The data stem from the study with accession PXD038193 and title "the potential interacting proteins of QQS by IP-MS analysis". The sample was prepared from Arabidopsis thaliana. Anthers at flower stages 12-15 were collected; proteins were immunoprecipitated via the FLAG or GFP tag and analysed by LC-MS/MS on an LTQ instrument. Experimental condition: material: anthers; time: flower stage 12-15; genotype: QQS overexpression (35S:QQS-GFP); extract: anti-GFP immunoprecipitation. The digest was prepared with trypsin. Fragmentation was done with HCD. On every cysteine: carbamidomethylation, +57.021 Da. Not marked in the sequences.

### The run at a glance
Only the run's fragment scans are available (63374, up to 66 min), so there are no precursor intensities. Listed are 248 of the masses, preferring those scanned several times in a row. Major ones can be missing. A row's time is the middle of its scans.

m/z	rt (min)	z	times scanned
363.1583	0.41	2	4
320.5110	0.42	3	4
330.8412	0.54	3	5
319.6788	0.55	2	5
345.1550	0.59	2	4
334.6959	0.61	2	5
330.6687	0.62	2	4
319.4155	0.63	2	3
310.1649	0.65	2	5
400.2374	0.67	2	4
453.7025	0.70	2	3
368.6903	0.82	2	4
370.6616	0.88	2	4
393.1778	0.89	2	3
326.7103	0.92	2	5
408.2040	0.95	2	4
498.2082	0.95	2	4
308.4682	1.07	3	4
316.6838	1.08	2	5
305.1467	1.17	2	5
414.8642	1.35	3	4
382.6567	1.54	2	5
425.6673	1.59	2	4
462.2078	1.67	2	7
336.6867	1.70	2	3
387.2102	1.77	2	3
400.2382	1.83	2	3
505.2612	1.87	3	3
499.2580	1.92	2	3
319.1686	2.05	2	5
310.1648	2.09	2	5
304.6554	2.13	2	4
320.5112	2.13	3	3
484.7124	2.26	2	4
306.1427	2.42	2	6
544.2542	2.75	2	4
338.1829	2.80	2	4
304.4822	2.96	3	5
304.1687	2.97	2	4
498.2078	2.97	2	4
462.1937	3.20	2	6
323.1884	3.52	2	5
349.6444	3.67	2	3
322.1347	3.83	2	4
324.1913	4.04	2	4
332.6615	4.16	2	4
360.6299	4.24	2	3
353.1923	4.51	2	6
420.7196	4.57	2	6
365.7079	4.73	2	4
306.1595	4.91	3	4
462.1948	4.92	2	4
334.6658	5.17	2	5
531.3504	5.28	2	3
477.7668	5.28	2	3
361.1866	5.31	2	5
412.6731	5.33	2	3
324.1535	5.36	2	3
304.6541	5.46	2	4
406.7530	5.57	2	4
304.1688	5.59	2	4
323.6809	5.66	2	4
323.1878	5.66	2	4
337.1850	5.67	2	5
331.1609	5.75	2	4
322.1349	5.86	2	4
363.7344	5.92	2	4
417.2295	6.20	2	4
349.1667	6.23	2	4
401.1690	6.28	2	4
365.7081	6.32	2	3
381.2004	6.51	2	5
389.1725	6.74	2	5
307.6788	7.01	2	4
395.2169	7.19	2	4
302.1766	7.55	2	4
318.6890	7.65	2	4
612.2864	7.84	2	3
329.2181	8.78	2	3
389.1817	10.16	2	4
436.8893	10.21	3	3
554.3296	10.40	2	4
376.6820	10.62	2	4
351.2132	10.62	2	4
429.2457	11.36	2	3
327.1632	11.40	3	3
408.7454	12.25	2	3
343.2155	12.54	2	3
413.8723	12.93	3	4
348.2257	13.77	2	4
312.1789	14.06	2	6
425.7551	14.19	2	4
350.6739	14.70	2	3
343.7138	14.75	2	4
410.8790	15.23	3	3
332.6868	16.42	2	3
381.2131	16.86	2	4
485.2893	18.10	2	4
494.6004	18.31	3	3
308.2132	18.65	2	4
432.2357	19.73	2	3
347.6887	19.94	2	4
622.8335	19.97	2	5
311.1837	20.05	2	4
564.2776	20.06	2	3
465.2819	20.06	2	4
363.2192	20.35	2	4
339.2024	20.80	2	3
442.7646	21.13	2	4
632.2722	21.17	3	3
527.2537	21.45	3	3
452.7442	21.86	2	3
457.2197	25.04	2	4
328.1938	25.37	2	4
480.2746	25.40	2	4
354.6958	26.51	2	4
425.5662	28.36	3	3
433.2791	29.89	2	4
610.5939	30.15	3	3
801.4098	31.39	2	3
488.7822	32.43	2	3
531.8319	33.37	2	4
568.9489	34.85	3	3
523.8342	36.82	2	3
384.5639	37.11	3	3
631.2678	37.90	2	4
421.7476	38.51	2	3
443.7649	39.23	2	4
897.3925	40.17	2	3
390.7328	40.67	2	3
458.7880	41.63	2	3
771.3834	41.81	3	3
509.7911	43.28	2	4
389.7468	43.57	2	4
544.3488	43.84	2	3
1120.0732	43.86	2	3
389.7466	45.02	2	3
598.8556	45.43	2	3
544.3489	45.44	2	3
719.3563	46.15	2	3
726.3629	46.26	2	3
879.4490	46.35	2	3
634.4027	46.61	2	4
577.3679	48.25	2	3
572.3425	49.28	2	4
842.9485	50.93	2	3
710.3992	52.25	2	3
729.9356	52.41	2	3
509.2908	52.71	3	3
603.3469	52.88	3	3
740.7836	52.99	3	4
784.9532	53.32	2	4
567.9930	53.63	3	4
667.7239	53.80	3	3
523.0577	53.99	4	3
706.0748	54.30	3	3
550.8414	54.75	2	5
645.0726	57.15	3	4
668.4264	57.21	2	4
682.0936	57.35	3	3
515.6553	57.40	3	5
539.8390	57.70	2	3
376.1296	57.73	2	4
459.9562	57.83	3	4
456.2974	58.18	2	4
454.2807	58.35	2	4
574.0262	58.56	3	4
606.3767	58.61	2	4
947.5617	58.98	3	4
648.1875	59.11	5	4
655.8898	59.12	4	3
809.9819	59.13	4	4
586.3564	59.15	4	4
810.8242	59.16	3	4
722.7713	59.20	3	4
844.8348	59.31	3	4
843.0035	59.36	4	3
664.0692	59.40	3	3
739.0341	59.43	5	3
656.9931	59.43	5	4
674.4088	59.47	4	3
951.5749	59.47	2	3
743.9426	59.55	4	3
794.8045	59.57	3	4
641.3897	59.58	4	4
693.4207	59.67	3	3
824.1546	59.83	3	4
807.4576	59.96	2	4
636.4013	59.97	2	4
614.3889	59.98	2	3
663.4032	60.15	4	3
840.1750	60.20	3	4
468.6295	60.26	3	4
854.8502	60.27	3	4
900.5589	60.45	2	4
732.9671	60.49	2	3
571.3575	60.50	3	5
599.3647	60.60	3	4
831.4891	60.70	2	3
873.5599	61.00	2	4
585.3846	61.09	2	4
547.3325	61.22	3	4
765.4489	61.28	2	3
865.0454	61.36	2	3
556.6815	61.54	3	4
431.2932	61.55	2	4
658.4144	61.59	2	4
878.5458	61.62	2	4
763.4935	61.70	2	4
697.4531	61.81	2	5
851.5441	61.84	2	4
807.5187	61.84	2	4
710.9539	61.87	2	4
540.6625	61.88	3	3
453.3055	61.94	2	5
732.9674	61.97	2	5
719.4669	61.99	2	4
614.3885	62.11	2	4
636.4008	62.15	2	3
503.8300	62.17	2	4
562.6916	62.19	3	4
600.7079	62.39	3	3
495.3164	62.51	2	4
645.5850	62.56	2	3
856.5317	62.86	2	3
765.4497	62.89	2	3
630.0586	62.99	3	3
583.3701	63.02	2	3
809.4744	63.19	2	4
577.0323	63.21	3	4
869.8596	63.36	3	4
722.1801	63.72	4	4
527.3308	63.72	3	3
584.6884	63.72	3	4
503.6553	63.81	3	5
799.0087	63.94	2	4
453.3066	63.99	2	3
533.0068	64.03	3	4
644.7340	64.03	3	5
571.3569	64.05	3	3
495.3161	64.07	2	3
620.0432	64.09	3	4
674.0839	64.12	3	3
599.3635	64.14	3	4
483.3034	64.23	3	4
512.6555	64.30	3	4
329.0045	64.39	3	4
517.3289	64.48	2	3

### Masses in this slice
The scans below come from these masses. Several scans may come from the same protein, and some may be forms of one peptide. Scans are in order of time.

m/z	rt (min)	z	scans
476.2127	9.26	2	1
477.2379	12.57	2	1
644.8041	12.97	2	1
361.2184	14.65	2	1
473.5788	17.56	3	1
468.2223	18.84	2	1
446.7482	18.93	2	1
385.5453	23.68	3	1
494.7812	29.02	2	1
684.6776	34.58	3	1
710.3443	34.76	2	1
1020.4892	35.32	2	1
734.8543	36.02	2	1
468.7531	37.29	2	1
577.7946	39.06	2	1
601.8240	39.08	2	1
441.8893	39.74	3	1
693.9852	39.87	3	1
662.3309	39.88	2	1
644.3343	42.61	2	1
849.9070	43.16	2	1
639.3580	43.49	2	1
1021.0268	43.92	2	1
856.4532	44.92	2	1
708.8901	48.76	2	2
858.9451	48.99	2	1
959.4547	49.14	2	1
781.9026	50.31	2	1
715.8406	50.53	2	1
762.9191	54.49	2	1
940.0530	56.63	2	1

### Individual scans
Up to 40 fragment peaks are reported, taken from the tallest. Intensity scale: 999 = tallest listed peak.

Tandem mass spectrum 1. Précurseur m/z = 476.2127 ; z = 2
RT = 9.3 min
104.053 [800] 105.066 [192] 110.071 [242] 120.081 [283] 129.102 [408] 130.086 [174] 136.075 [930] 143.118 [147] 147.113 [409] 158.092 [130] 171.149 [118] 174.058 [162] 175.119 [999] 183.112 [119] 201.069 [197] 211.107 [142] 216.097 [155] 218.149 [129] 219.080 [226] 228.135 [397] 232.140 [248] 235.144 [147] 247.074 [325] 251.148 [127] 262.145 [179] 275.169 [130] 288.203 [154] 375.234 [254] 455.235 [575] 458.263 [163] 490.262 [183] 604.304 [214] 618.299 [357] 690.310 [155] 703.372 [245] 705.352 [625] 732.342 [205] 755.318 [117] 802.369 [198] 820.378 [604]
Proposed peptide: MDTNDSLR
P(correct): 99%
Source protein: Trafficking protein particle complex subunit (TRAPPC4, Q9LZ97)
Identified fragments: 104.053 [imm(M)]; 158.092 [y1-NH3]; 175.119 [y1]; 216.097 [internal-TN]; 219.080 [a2]; 247.074 [b2]; 288.203 [y2]; 375.234 [y3]; 490.262 [y4]; 604.304 [y5]; 705.352 [y6]; 802.369 [y7-H2O]; 820.378 [y7]

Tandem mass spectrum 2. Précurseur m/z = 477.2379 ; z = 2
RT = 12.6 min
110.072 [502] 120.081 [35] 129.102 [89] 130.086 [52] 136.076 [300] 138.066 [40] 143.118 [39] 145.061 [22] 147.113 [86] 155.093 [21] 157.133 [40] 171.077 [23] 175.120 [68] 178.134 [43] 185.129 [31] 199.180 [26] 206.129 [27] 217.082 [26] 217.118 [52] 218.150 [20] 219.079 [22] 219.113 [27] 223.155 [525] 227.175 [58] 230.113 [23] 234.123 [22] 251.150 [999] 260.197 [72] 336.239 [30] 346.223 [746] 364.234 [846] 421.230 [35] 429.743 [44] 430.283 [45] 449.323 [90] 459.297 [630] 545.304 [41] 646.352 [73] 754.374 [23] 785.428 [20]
Proposed peptide: SGYTDGVVR
P(correct): 85%
Source protein: Small ribosomal subunit protein RACK1x (RACK1C, Q9LV28)
Identified fragments: 136.076 [imm(Y)]; 145.061 [b2]; 175.120 [y1]; 545.304 [y5]; 646.352 [y6]

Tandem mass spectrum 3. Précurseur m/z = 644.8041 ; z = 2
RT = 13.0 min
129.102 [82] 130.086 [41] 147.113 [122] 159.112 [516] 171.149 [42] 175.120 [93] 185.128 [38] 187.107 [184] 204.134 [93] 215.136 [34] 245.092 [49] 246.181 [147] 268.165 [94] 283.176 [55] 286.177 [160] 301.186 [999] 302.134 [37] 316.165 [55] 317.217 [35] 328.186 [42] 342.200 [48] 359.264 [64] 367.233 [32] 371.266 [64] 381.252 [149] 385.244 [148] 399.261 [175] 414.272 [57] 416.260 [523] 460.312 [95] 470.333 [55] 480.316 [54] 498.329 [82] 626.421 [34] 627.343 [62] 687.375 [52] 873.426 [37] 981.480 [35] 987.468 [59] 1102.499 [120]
Proposed peptide: SVDGGGESADLPGK
P(correct): 99%
Source protein: Ras-related protein RABA1a (RABA1A, P28185)
Identified fragments: 129.102 [y1-H2O]; 130.086 [y1-NH3]; 147.113 [y1]; 159.112 [a2]; 187.107 [b2]; 204.134 [y2]; 268.165 [internal-LPG]; 283.176 [y3-H2O]; 301.186 [y3]; 302.134 [b3]; 414.272 [y4]; 873.426 [y9]; 987.468 [y11]; 1102.499 [y12]

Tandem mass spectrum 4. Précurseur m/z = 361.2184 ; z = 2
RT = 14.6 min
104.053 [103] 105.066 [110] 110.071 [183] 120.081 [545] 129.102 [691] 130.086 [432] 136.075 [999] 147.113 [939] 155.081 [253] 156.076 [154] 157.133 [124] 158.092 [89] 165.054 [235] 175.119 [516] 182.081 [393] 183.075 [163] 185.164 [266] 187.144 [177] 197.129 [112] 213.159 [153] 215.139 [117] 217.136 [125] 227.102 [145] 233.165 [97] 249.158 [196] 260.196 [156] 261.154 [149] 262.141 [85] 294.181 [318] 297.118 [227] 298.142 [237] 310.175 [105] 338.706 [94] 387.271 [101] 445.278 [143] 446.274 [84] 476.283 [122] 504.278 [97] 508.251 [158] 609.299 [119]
Proposed peptide: YIALGGK
P(correct): 90%
Source protein: hypothetical protein (AT9943_LOCUS13405, A0A7G2ETE3)
Identified fragments: 129.102 [y1-H2O]; 130.086 [y1-NH3]; 136.075 [imm(Y)]; 147.113 [y1]; 249.158 [a2]; 261.154 [y3]; 445.278 [y5]

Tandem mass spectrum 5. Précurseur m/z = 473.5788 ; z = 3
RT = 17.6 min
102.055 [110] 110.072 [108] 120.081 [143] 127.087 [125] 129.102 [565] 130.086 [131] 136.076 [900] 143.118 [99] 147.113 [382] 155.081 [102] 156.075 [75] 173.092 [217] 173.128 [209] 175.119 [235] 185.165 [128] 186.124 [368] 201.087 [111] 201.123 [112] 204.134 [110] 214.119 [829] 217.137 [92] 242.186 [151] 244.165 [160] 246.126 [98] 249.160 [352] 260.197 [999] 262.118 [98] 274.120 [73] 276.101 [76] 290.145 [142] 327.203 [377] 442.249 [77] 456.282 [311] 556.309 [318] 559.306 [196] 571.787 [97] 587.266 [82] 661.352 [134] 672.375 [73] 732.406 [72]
Proposed peptide: YIDDLKDPGPTGK
P(correct): 80%
Source protein: Fructose-1,6-bisphosphatase 1, chloroplastic (CFBP1, P25851), if the peptide is right
Identified fragments: 129.102 [y1-H2O]; 130.086 [y1-NH3]; 136.076 [imm(Y)]; 147.113 [y1]; 186.124 [y2-H2O]; 204.134 [y2]; 249.160 [a2]; 556.309 [y6]; 571.787 [y11^2+]

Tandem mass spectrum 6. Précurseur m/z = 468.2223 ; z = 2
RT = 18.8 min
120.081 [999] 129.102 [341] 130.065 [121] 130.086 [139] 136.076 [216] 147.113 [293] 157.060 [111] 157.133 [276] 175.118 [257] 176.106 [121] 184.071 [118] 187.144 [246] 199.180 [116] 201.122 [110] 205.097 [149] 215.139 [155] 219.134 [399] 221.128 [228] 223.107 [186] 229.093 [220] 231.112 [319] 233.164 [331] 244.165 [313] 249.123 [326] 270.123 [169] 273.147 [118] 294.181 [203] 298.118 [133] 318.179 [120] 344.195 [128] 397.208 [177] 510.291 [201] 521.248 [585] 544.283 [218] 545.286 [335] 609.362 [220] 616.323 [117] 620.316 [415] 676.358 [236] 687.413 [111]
Proposed peptide: EWVSCVR
P(correct): 90%
Source protein: Small ribosomal subunit protein RACK1x (RACK1C, Q9LV28) (or a close relative)
Identified fragments: 175.118 [y1]; 298.118 [b2-H2O]; 521.248 [y4]; 620.316 [y5]

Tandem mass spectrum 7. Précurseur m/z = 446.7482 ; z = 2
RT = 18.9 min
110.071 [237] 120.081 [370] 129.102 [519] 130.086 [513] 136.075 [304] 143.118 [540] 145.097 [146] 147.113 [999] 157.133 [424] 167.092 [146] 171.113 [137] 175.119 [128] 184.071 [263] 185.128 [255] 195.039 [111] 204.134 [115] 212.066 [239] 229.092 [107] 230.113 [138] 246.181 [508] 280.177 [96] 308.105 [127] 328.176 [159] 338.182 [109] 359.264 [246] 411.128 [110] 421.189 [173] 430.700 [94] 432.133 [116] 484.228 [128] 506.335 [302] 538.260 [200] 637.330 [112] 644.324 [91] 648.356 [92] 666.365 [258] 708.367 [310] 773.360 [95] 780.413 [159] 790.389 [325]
Proposed peptide: ALAVAEYR
P(correct): 98%
Source protein: Nudix hydrolase 19, chloroplastic (NUDT19, Q94A82)
Identified fragments: 136.075 [imm(Y)]; 157.133 [a2]; 175.119 [y1]; 185.128 [b2]; 338.182 [y2]; 538.260 [y4]; 637.330 [y5]; 708.367 [y6]

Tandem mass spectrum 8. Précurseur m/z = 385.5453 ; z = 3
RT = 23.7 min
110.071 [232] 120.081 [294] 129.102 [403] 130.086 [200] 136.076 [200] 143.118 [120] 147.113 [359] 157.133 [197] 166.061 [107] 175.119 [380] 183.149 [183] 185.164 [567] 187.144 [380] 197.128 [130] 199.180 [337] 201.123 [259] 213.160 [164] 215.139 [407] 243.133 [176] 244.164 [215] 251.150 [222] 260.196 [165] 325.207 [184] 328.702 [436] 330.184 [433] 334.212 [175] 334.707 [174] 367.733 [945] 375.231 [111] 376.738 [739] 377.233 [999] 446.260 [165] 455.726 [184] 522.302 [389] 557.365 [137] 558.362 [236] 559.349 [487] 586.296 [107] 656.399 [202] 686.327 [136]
Proposed peptide: IIEICHELK
P(correct): 90%
Source protein: Transcription regulator (NOT1, F4HVV6)
Identified fragments: 110.071 [imm(H)]; 129.102 [y1-H2O]; 130.086 [y1-NH3]; 147.113 [y1]; 199.180 [a2]; 260.196 [y2]; 455.726 [y7-H2O^2+]; 686.327 [y5]

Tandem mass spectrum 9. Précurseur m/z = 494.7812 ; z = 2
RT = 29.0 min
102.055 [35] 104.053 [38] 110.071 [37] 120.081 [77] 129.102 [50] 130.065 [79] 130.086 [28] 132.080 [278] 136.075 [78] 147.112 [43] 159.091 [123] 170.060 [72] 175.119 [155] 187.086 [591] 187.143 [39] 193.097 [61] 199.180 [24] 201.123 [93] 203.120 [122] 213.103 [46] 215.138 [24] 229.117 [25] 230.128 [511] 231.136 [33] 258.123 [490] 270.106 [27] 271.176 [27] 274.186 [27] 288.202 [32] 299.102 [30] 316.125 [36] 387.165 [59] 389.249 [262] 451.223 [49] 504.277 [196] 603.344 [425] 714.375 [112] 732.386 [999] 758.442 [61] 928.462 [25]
Proposed peptide: MVNVVEGLK
P(correct): 65%
Source protein: F10B6.11 (Q9LQV9), if the peptide is right
Identified fragments: 102.055 [imm(E)]; 104.053 [imm(M)]; 129.102 [y1-H2O]; 130.086 [y1-NH3]; 147.112 [y1]; 203.120 [a2]; 213.103 [b2-H2O]; 758.442 [y7]

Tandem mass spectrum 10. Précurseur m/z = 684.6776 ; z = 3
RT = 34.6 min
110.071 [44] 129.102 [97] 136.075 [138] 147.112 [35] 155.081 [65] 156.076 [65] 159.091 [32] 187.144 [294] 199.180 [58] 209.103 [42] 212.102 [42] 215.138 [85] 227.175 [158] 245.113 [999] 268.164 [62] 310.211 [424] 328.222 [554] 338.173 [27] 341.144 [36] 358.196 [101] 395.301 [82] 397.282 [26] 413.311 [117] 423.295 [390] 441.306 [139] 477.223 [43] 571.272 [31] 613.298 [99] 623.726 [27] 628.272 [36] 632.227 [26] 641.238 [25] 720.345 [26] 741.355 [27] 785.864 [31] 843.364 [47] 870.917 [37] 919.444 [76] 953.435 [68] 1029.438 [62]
Proposed peptide: TIPGLMEGTAKPDYATCVK
P(correct): 90%
Source protein: Pyrophosphate-energized vacuolar membrane proton pump 1 (AVP1, P31414)
Identified fragments: 129.102 [y1-H2O]; 136.075 [imm(Y)]; 147.112 [y1]; 187.144 [a2]; 215.138 [b2]; 477.223 [y8^2+]; 613.298 [y17^3+]; 720.345 [y13^2+]; 741.355 [y6]; 785.864 [y14^2+]; 870.917 [y16^2+]; 919.444 [y17^2+]; 953.435 [y8]

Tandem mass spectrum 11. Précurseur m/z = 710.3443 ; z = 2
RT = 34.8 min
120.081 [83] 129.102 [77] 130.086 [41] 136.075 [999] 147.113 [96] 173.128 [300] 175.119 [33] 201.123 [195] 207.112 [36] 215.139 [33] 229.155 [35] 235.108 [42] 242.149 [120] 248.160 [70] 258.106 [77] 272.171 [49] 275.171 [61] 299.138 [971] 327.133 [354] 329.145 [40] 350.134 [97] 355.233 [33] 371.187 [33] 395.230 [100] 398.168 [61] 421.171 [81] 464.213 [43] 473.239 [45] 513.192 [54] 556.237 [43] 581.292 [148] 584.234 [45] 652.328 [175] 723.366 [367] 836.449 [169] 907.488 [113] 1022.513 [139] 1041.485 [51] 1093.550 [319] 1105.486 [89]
Proposed peptide: YYADAIAAGEFTK
P(correct): 99%
Source protein: N-acetyltransferase domain-containing protein (AXX17_At5g11070, A0A178UG73)
Identified fragments: 120.081 [imm(F)]; 129.102 [y1-H2O]; 130.086 [y1-NH3]; 136.075 [imm(Y)]; 147.113 [y1]; 207.112 [internal-YA-CO]; 235.108 [internal-YA]; 248.160 [y2]; 258.106 [internal-ADA]; 299.138 [a2]; 327.133 [b2]; 329.145 [internal-AAGE]; 350.134 [internal-YAD]; 395.230 [y3]; 398.168 [b3]; 421.171 [internal-YADA]; 513.192 [b4]; 556.237 [a5]; 581.292 [y5]; 584.234 [b5]; 652.328 [y6]; 723.366 [y7]; 836.449 [y8]; 907.488 [y9]; 1022.513 [y10]; 1093.550 [y11]

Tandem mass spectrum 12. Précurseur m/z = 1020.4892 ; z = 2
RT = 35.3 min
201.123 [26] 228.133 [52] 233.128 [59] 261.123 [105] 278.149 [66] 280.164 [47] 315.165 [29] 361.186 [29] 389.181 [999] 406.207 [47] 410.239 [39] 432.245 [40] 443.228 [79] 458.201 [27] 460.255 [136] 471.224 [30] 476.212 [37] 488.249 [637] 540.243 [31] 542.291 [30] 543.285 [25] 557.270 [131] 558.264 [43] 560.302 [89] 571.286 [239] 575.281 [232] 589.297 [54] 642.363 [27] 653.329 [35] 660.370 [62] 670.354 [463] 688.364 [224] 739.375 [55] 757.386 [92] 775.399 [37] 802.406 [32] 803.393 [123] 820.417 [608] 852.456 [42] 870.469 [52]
Proposed peptide: SGYLNTVAVSPDGSLCASGGK
P(correct): 35%
Lower-ranked matches: M[+15.9949]MPVVYTEVDGGRLGDER (confidence 15%)
Source protein: Small ribosomal subunit protein RACK1x (RACK1C, Q9LV28) (or a close relative), if the peptide is right
Identified fragments (first sequence): 476.212 [y10^2+]

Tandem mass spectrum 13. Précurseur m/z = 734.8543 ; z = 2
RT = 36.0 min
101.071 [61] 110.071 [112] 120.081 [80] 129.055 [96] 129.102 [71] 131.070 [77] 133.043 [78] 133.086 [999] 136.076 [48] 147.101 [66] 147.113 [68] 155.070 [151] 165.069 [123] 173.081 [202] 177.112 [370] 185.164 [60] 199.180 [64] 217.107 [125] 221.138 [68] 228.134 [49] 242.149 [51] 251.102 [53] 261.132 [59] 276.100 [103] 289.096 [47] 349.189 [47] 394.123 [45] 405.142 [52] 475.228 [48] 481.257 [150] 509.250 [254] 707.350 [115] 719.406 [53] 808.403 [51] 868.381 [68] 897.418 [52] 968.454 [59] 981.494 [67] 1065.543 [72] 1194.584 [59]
Proposed peptide: VLCQAFNEFNAR
P(correct): 60%
Source protein: Calcium-transporting ATPase 8, plasma membrane-type (ACA8, Q9LF79), if the peptide is right
Identified fragments: 101.071 [imm(Q)]; 120.081 [imm(F)]; 133.043 [imm(C(cam))]; 185.164 [a2]; 897.418 [y7]; 968.454 [y8]

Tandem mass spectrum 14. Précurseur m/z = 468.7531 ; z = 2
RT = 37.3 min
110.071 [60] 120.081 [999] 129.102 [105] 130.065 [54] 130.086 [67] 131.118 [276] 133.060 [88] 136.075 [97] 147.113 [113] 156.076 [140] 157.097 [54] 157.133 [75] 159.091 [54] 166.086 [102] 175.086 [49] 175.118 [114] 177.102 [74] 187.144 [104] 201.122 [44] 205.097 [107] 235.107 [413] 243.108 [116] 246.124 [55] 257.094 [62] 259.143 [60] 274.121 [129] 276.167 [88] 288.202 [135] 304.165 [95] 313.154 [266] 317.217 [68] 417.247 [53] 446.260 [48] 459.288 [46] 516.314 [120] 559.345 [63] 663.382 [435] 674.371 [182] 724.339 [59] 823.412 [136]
Proposed peptide: LCFVELR
P(correct): 99%
Source protein: Nudix hydrolase 19, chloroplastic (NUDT19, Q94A82)
Identified fragments: 120.081 [imm(F)]; 175.118 [y1]; 246.124 [a2]; 274.121 [b2]; 288.202 [y2]; 417.247 [y3]; 516.314 [y4]; 663.382 [y5]; 823.412 [y6]
Looks chimeric with: DFDLEGLK/2 at m/z 468.74, with 147.113 [y1]; 317.217 [y3]; 446.260 [y4]; 559.345 [y5]; 674.371 [y6]

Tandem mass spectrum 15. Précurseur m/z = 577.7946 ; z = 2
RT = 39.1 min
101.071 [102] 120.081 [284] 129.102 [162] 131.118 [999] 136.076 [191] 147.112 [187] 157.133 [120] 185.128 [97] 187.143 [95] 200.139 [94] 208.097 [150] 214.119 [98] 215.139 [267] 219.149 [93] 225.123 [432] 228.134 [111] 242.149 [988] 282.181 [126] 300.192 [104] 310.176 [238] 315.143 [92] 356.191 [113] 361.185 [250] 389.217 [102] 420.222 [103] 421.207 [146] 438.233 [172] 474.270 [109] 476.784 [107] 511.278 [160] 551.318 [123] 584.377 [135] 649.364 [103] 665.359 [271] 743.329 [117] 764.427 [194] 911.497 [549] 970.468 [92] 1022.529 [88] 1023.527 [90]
Proposed peptide: IGQGGFGEVYK
P(correct): 30%
Lower-ranked matches: IANLFEEYR (confidence 20%)
Identified fragments (first sequence): 101.071 [imm(Q)]; 120.081 [imm(F)]; 129.102 [y1-H2O]; 136.076 [imm(Y)]; 147.112 [y1]; 310.176 [y2]; 356.191 [b4]

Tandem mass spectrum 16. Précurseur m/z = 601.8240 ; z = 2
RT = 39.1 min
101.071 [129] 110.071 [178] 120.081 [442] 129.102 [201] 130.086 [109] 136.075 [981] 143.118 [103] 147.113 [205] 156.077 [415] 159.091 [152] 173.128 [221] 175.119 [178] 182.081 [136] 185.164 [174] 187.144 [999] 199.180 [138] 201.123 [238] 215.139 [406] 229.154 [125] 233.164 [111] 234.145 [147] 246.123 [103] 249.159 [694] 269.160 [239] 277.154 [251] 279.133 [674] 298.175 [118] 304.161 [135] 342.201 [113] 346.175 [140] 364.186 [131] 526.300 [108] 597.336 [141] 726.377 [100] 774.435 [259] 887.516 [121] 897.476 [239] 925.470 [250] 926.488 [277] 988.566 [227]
Proposed peptide: LYSLEAGSIIH
P(correct): 99%
Source protein: Small ribosomal subunit protein RACK1x (RACK1C, Q9LV28) (or a close relative)
Identified fragments: 110.071 [imm(H)]; 136.075 [imm(Y)]; 156.077 [y1]; 249.159 [a2]; 269.160 [y2]; 277.154 [b2]; 346.175 [b3-H2O]; 364.186 [b3]; 526.300 [y5]; 597.336 [y6]; 726.377 [y7]; 926.488 [y9]

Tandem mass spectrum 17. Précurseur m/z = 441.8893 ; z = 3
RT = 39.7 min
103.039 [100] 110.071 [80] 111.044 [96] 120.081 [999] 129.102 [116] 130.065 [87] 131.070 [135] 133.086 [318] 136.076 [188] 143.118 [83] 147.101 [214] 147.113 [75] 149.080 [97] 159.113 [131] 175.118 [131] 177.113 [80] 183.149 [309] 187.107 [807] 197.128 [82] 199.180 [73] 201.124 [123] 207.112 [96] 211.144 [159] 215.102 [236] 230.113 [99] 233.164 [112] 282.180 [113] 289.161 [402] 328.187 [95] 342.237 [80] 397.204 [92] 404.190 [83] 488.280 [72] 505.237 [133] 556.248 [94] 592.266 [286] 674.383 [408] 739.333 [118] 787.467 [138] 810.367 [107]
Proposed peptide: DVLSVAFSTDNR
P(correct): 99%
Source protein: Small ribosomal subunit protein RACK1x (RACK1C, Q9LV28) (or a close relative)
Identified fragments: 120.081 [imm(F)]; 175.118 [y1]; 187.107 [a2]; 201.124 [internal-LS]; 215.102 [b2]; 289.161 [y2]; 328.187 [b3]; 397.204 [b4-H2O]; 404.190 [y3]; 505.237 [y4]; 592.266 [y5]; 739.333 [y6]; 810.367 [y7]

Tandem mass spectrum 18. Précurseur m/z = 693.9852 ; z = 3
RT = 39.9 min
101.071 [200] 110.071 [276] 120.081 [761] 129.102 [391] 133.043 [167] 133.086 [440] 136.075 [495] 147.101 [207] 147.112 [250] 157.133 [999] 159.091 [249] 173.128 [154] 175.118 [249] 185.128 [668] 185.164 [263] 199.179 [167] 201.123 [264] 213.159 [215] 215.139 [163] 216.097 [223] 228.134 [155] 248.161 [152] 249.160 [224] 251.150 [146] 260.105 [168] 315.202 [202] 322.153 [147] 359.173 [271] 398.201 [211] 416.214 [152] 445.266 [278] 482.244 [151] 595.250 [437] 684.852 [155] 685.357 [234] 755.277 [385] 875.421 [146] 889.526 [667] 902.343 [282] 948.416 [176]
Proposed peptide: ALLEWHNVSQFCGSCGSK
P(correct): 90%
Source protein: Nudix hydrolase 19, chloroplastic (NUDT19, Q94A82)
Identified fragments: 101.071 [imm(Q)]; 110.071 [imm(H)]; 120.081 [imm(F)]; 129.102 [y1-H2O]; 133.043 [imm(C(cam))]; 147.112 [y1]; 157.133 [a2]; 159.091 [imm(W)]; 185.128 [b2]; 595.250 [y6]; 755.277 [y7]; 902.343 [y8]; 948.416 [y16^2+]

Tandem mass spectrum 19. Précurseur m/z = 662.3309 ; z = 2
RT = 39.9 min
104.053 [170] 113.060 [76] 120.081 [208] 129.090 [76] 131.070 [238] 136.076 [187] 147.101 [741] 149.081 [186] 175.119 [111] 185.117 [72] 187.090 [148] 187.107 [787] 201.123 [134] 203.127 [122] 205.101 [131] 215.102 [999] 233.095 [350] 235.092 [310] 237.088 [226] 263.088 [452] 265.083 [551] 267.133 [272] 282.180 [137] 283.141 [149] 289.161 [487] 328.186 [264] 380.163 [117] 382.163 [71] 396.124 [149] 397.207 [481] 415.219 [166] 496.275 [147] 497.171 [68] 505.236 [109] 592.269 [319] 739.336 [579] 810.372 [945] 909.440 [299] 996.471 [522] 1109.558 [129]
The same neutral mass as scan 17, at another charge and at about the same time. Shared peaks include scan 17's b2, b3, y1, y2, y4, y5, y6 and y7.
Proposed peptide: DVLSVAFSTDNR
P(correct): 99%
Source protein: Small ribosomal subunit protein RACK1x (RACK1C, Q9LV28) (or a close relative)
Identified fragments: 120.081 [imm(F)]; 175.119 [y1]; 187.107 [a2]; 201.123 [internal-LS]; 215.102 [b2]; 289.161 [y2]; 328.186 [b3]; 397.207 [b4-H2O]; 415.219 [b4]; 496.275 [b5-H2O]; 505.236 [y4]; 592.269 [y5]; 739.336 [y6]; 810.372 [y7]; 909.440 [y8]; 996.471 [y9]; 1109.558 [y10]

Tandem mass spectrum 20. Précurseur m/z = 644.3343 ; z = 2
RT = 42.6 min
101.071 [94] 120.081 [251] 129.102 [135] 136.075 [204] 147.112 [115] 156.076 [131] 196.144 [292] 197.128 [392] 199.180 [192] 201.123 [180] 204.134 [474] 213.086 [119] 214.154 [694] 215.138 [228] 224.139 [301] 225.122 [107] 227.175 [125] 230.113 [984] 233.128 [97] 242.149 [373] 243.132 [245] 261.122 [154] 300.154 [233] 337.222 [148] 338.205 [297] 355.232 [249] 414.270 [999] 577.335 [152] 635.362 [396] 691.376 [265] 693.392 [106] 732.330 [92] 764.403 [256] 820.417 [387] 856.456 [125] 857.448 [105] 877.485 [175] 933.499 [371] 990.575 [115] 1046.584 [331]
Proposed peptide: ELLSLAEYNVH
P(correct): 45%
Source protein: Transcription regulator (NOT1, F4HVV6), if the peptide is right
Identified fragments: 136.075 [imm(Y)]; 156.076 [y1]; 215.138 [a2]; 225.122 [b2-H2O]; 243.132 [b2]; 338.205 [b3-H2O]; 732.330 [y6]

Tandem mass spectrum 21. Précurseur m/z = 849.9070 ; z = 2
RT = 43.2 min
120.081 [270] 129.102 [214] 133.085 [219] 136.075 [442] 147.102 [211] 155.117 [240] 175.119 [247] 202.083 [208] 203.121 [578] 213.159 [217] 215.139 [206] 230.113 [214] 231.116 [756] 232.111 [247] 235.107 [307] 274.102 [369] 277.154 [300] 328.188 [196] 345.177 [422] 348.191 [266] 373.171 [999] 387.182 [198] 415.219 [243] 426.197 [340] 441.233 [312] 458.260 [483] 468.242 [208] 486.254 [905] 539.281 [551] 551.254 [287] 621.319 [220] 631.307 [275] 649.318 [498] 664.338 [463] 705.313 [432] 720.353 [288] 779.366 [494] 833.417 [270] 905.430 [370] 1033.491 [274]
Proposed peptide: VMLTTSSEWGEMVTK
P(correct): 60%
Source protein: hypothetical protein (AT9943_LOCUS13405, A0A7G2ETE3), if the peptide is right
Identified fragments: 129.102 [y1-H2O]; 203.121 [a2]; 231.116 [b2]; 664.338 [y6]; 720.353 [b7]

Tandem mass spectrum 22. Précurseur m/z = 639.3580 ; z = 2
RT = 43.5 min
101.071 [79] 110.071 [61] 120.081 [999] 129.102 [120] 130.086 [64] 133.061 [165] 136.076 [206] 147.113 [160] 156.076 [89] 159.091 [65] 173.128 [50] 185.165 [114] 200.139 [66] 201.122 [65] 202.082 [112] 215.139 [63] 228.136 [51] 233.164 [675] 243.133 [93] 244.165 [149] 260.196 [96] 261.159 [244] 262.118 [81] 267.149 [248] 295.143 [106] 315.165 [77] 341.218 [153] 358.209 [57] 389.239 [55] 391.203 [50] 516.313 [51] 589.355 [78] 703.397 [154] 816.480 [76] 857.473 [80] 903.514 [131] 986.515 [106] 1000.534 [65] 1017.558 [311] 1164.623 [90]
Proposed peptide: IFNSLNSLELK
P(correct): 99%
Source protein: Prolycopene isomerase, chloroplastic (CRTISO, Q9M9Y8)
Identified fragments: 120.081 [imm(F)]; 129.102 [y1-H2O]; 130.086 [y1-NH3]; 147.113 [y1]; 173.128 [internal-SL-CO]; 200.139 [internal-LN-CO]; 201.122 [internal-SL]; 202.082 [internal-NS]; 215.139 [internal-LE-CO]; 228.136 [internal-LN]; 233.164 [a2]; 243.133 [internal-LE]; 260.196 [y2]; 261.159 [b2]; 262.118 [internal-FN]; 315.165 [internal-NSL]; 389.239 [y3]; 589.355 [y5]; 703.397 [y6]; 816.480 [y7]; 903.514 [y8]; 1000.534 [y9-NH3]; 1017.558 [y9]; 1164.623 [y10]

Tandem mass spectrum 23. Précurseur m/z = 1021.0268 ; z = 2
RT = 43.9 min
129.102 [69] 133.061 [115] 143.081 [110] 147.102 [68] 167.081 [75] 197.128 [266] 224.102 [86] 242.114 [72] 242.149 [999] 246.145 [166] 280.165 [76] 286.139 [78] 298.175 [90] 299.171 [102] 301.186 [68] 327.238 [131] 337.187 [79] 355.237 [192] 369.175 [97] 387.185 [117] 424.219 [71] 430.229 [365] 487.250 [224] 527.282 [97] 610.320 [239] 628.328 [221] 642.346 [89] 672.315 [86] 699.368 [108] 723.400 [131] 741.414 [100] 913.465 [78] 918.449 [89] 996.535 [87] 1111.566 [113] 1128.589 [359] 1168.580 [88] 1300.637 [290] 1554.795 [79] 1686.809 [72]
Proposed peptide: AAVIGDTIGDPLKDTSGPSLN
P(correct): 99%
Source protein: Pyrophosphate-energized vacuolar membrane proton pump 1 (AVP1, P31414)
Identified fragments: 133.061 [y1]; 143.081 [b2]; 224.102 [internal-SGP-H2O]; 242.114 [internal-SGP]; 242.149 [b3]; 246.145 [y2]; 280.165 [internal-PSL-H2O]; 286.139 [internal-IGD]; 298.175 [internal-PSL]; 327.238 [a4]; 355.237 [b4]; 387.185 [internal-IGDT]; 430.229 [y4]; 487.250 [y5]; 527.282 [b6]; 610.320 [b7-H2O]; 628.328 [b7]; 642.346 [internal-PLKDTS]; 723.400 [b8-H2O]; 741.414 [b8]; 913.465 [b10]; 918.449 [y9]; 1111.566 [y11-NH3]; 1128.589 [y11]; 1300.637 [y13]; 1554.795 [b16]; 1686.809 [y17]

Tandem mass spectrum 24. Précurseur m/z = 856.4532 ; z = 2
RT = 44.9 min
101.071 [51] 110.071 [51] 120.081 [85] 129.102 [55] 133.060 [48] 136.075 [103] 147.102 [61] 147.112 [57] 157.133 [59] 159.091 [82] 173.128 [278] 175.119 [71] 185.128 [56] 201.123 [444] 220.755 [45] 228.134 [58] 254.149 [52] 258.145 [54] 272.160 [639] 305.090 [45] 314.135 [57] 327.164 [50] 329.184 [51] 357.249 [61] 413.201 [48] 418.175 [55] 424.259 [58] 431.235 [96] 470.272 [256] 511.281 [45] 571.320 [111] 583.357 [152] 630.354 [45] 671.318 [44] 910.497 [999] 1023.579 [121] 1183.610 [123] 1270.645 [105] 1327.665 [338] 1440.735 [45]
Proposed peptide: TVALGSCIPTELPTPR
P(correct): 99%
Source protein: Transcription regulator (NOT1, F4HVV6)
Identified fragments: 157.133 [internal-AL-CO]; 173.128 [a2]; 175.119 [y1]; 185.128 [internal-AL]; 201.123 [b2]; 254.149 [b3-H2O]; 258.145 [internal-LGS]; 272.160 [b3]; 305.090 [internal-GSC]; 329.184 [internal-ALGS]; 418.175 [internal-LGSC]; 424.259 [b5-H2O]; 470.272 [y4]; 511.281 [b6-H2O]; 583.357 [y5]; 671.318 [b7-H2O]; 910.497 [y8]; 1023.579 [y9]; 1183.610 [y10]; 1270.645 [y11]; 1327.665 [y12]; 1440.735 [b14]

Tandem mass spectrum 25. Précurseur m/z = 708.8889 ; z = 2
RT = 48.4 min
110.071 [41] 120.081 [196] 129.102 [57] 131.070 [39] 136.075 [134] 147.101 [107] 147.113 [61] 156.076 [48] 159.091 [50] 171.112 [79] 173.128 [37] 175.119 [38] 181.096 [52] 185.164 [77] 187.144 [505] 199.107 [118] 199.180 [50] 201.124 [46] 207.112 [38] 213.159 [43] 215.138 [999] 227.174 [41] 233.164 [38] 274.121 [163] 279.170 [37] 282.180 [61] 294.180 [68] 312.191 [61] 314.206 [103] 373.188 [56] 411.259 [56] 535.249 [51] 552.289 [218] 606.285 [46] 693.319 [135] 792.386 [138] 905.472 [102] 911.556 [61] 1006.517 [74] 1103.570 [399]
Proposed peptide: TLVPTIVSASWDK
P(correct): 99%
Source protein: Small ribosomal subunit protein RACK1x (RACK1C, Q9LV28) (or a close relative)
Identified fragments: 129.102 [y1-H2O]; 147.113 [y1]; 159.091 [imm(W)]; 171.112 [internal-PT-CO]; 181.096 [internal-PT-H2O]; 185.164 [internal-LV-CO]; 187.144 [a2]; 199.107 [internal-PT]; 213.159 [internal-LV]; 215.138 [b2]; 294.180 [internal-PTI-H2O]; 312.191 [internal-PTI]; 314.206 [b3]; 411.259 [b4]; 535.249 [y4]; 552.289 [y10^2+]; 606.285 [y5]; 693.319 [y6]; 792.386 [y7]; 905.472 [y8]; 1006.517 [y9]; 1103.570 [y10]

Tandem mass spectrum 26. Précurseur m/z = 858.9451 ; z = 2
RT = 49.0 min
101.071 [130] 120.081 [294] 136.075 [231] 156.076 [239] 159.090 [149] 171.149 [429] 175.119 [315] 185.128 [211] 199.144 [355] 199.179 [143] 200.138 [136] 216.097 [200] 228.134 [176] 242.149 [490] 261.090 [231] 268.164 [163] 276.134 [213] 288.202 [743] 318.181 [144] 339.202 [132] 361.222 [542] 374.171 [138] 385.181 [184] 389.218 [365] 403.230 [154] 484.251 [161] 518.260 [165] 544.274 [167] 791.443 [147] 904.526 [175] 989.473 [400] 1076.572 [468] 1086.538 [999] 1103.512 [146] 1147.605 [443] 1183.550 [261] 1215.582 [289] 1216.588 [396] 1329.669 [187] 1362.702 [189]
Proposed peptide: LAGFIEPGESLEEAVR
P(correct): 90%
Source protein: Nudix hydrolase 19, chloroplastic (NUDT19, Q94A82)
Identified fragments: 120.081 [imm(F)]; 175.119 [y1]; 185.128 [b2]; 242.149 [b3]; 276.134 [internal-AGF]; 318.181 [internal-GFI]; 361.222 [a4]; 389.218 [b4]; 1086.538 [y10]; 1215.582 [y11]; 1216.588 [y11 13C]

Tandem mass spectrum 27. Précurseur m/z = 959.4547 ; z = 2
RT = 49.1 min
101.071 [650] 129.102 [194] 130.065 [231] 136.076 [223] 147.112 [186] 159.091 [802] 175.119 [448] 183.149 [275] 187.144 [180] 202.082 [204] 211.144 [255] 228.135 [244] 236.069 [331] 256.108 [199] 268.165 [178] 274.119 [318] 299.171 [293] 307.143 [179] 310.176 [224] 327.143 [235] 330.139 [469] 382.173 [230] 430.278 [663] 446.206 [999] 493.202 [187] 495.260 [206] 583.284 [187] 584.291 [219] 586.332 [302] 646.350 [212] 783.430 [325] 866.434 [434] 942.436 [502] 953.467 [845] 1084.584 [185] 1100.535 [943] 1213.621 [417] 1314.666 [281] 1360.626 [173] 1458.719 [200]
Proposed peptide: WSADGSTLFSGYTDGVVR
P(correct): 99%
Source protein: Small ribosomal subunit protein RACK1x (RACK1C, Q9LV28)
Identified fragments: 136.076 [imm(Y)]; 159.091 [imm(W)]; 175.119 [y1]; 256.108 [b2-H2O]; 274.119 [b2]; 327.143 [b3-H2O]; 430.278 [y4]; 646.350 [y6]; 866.434 [y8]; 953.467 [y9]; 1100.535 [y10]; 1213.621 [y11]; 1314.666 [y12]; 1458.719 [y14]

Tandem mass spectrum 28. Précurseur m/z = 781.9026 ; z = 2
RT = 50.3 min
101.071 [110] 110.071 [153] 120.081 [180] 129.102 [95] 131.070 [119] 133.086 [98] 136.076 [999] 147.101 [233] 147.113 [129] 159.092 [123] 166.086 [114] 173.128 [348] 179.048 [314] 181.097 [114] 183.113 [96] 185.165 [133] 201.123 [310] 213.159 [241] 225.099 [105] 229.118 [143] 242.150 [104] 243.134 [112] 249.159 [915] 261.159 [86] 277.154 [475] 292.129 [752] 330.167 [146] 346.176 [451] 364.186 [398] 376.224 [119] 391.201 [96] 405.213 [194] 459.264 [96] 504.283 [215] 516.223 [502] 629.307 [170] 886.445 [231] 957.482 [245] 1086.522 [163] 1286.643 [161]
Compared with scan 16, this peptide measures about 360.16 Da heavier. Shared peaks include that scan's b2 and b3. Moved by the same mass: that scan's y1 to 516.223 (y4 here), y2 to 629.307 (y5 here), y5 to 886.445 (y8 here), y6 to 957.482 (y9 here), y7 to 1086.522 (y10 here).
Proposed peptide: LYSLEAGSIIHSLC
P(correct): 90%
Source protein: Small ribosomal subunit protein RACK1x (RACK1C, Q9LV28) (or a close relative)
Identified fragments: 110.071 [imm(H)]; 136.076 [imm(Y)]; 173.128 [internal-SL-CO]; 179.048 [y1]; 183.113 [internal-SL-H2O]; 201.123 [internal-SL]; 225.099 [internal-HS]; 243.134 [internal-LE]; 249.159 [a2]; 277.154 [b2]; 292.129 [y2]; 330.167 [internal-SLE]; 346.176 [b3-H2O]; 364.186 [b3]; 459.264 [b4-H2O]; 516.223 [y4]; 629.307 [y5]; 886.445 [y8]; 957.482 [y9]; 1086.522 [y10]; 1286.643 [y12]

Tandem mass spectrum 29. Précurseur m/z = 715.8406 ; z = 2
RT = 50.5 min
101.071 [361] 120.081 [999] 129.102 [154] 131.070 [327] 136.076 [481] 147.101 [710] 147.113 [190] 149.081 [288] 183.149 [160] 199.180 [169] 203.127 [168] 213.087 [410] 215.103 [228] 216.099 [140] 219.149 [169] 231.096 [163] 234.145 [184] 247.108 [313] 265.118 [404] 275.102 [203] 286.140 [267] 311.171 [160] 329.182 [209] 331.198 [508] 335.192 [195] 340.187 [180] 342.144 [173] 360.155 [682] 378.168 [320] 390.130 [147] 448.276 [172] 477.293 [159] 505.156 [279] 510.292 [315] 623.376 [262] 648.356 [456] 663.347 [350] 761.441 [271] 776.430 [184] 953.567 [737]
Proposed peptide: EYDDFIAELTSK
P(correct): 99%
Source protein: Prolycopene isomerase, chloroplastic (CRTISO, Q9M9Y8)
Identified fragments: 120.081 [imm(F)]; 129.102 [y1-H2O]; 136.076 [imm(Y)]; 147.113 [y1]; 234.145 [y2]; 265.118 [a2]; 275.102 [b2-H2O]; 335.192 [y3]; 390.130 [b3-H2O]; 448.276 [y4]; 505.156 [b4-H2O]; 648.356 [y6]; 761.441 [y7]

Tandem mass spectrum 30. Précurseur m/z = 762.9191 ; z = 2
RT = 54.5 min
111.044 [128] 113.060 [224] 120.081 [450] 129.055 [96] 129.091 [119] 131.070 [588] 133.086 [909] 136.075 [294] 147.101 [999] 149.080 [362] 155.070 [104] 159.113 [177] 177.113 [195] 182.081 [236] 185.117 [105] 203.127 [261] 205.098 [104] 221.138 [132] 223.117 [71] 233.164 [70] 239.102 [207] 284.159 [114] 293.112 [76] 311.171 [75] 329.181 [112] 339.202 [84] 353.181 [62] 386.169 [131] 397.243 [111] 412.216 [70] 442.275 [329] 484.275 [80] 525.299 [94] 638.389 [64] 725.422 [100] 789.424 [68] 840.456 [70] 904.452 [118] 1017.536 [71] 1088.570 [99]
Proposed peptide: ITNLTLSPSVIFGY
P(correct): 85%
Source protein: Photosystem II CP43 reaction center protein (psbC, P56778)
Identified fragments: 120.081 [imm(F)]; 136.075 [imm(Y)]; 182.081 [y1]; 239.102 [y2]; 284.159 [internal-PSV]; 311.171 [b3-H2O]; 329.181 [b3]; 386.169 [y3]; 397.243 [internal-PSVI]; 525.299 [b5-H2O]; 638.389 [b6-H2O]; 725.422 [b7-H2O]

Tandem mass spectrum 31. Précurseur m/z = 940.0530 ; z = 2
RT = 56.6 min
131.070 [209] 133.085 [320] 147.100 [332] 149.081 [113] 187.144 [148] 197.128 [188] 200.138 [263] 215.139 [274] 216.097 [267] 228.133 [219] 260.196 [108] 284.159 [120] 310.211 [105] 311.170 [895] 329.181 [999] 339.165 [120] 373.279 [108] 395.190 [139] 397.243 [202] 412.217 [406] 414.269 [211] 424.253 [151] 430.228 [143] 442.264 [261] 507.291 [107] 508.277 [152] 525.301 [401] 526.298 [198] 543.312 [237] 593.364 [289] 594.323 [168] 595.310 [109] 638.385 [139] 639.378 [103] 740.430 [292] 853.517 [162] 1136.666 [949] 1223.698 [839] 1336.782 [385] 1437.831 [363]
Compared with scan 30, the neutral mass is about 354.27 Da heavier. The peaks in common include that scan's b3. Shifted by that mass: scan 30's y2 to 593.364 (y5 here), y3 to 740.430 (y6 here).
Proposed peptide: ITNLTLSPSVIFGYLLK
P(correct): 99%
Source protein: Photosystem II CP43 reaction center protein (psbC, P56778)
Identified fragments: 187.144 [a2]; 197.128 [b2-H2O]; 200.138 [internal-NL-CO]; 215.139 [b2]; 216.097 [internal-TN]; 228.133 [internal-NL]; 260.196 [y2]; 284.159 [internal-PSV]; 311.170 [b3-H2O]; 329.181 [b3]; 373.279 [y3]; 397.243 [internal-PSVI]; 414.269 [a4]; 424.253 [b4-H2O]; 430.228 [internal-TNLT]; 442.264 [b4]; 525.301 [b5-H2O]; 543.312 [b5]; 593.364 [y5]; 638.385 [b6-H2O]; 740.430 [y6]; 853.517 [y7]; 1136.666 [y10]; 1223.698 [y11]; 1336.782 [y12]; 1437.831 [y13]

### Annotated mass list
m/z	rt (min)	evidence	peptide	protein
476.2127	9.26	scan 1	MDTNDSLR	TRAPPC4
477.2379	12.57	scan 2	SGYTDGVVR	RACK1C
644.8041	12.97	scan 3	SVDGGGESADLPGK	RABA1A
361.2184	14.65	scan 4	YIALGGK	hypothetical protein (A0A7G2ETE3)
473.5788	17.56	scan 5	YIDDLKDPGPTGK (uncertain)	CFBP1, if the peptide is right
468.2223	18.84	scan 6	EWVSCVR	RACK1C (or a close relative)
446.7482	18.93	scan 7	ALAVAEYR	NUDT19
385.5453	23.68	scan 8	IIEICHELK	NOT1
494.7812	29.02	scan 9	MVNVVEGLK (uncertain)	F10B6.11 (Q9LQV9), if the peptide is right
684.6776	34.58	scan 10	TIPGLMEGTAKPDYATCVK	AVP1
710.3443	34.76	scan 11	YYADAIAAGEFTK	N-acetyltransferase domain-containing protein (A0A178UG73)
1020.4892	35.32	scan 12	SGYLNTVAVSPDGSLCASGGK (only a guess)	RACK1C (or a close relative), if the peptide is right
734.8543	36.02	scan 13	VLCQAFNEFNAR (uncertain)	ACA8, if the peptide is right
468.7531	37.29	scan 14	LCFVELR	NUDT19
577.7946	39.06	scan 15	IGQGGFGEVYK (only a guess)	-
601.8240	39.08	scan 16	LYSLEAGSIIH	RACK1C (or a close relative)
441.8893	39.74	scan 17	DVLSVAFSTDNR	RACK1C (or a close relative)
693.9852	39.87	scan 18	ALLEWHNVSQFCGSCGSK	NUDT19
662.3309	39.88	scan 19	DVLSVAFSTDNR	RACK1C (or a close relative)
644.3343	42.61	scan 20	ELLSLAEYNVH (only a guess)	NOT1, if the peptide is right
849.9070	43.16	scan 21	VMLTTSSEWGEMVTK (uncertain)	hypothetical protein (A0A7G2ETE3), if the peptide is right
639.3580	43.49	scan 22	IFNSLNSLELK	CRTISO
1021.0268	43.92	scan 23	AAVIGDTIGDPLKDTSGPSLN	AVP1
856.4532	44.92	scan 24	TVALGSCIPTELPTPR	NOT1
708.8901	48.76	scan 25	TLVPTIVSASWDK	RACK1C (or a close relative)
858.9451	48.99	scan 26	LAGFIEPGESLEEAVR	NUDT19
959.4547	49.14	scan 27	WSADGSTLFSGYTDGVVR	RACK1C
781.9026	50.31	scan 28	LYSLEAGSIIHSLC	RACK1C (or a close relative)
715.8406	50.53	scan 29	EYDDFIAELTSK	CRTISO
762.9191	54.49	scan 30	ITNLTLSPSVIFGY	psbC
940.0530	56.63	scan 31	ITNLTLSPSVIFGYLLK	psbC

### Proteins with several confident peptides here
- Scans 2, 6, 16, 17, 19, 25, 27 and 28: 7 peptides of Small ribosomal subunit protein RACK1x (RACK1C, Q9LV28). These scans cover residues 107-118, 150-156, 161-173, 228-241 and 302-319 of its 326 residues. 5 of the peptides could also come from a close relative. Scan 12 may belong here too.
- Scans 7, 14, 18 and 26: 4 peptides of Nudix hydrolase 19, chloroplastic (NUDT19, Q94A82). These scans cover residues 170-176, 201-218, 275-290 and 357-364 of its 438 residues.
- Scans 8 and 24: 2 peptides of Transcription regulator (NOT1, F4HVV6). These scans cover residues 344-359 and 576-584 of its 2431 residues. Scan 20 may belong here too.
- Scans 10 and 23: 2 peptides of Pyrophosphate-energized vacuolar membrane proton pump 1 (AVP1, P31414). These scans cover residues 618-636 and 722-742 of its 770 residues.
- Scans 22 and 29: 2 peptides of Prolycopene isomerase, chloroplastic (CRTISO, Q9M9Y8). These scans cover residues 180-191 and 209-219 of its 595 residues.
- Scans 30 and 31: 2 peptides of Photosystem II CP43 reaction center protein (psbC, P56778). These scans cover residues 199-215 of its 473 residues.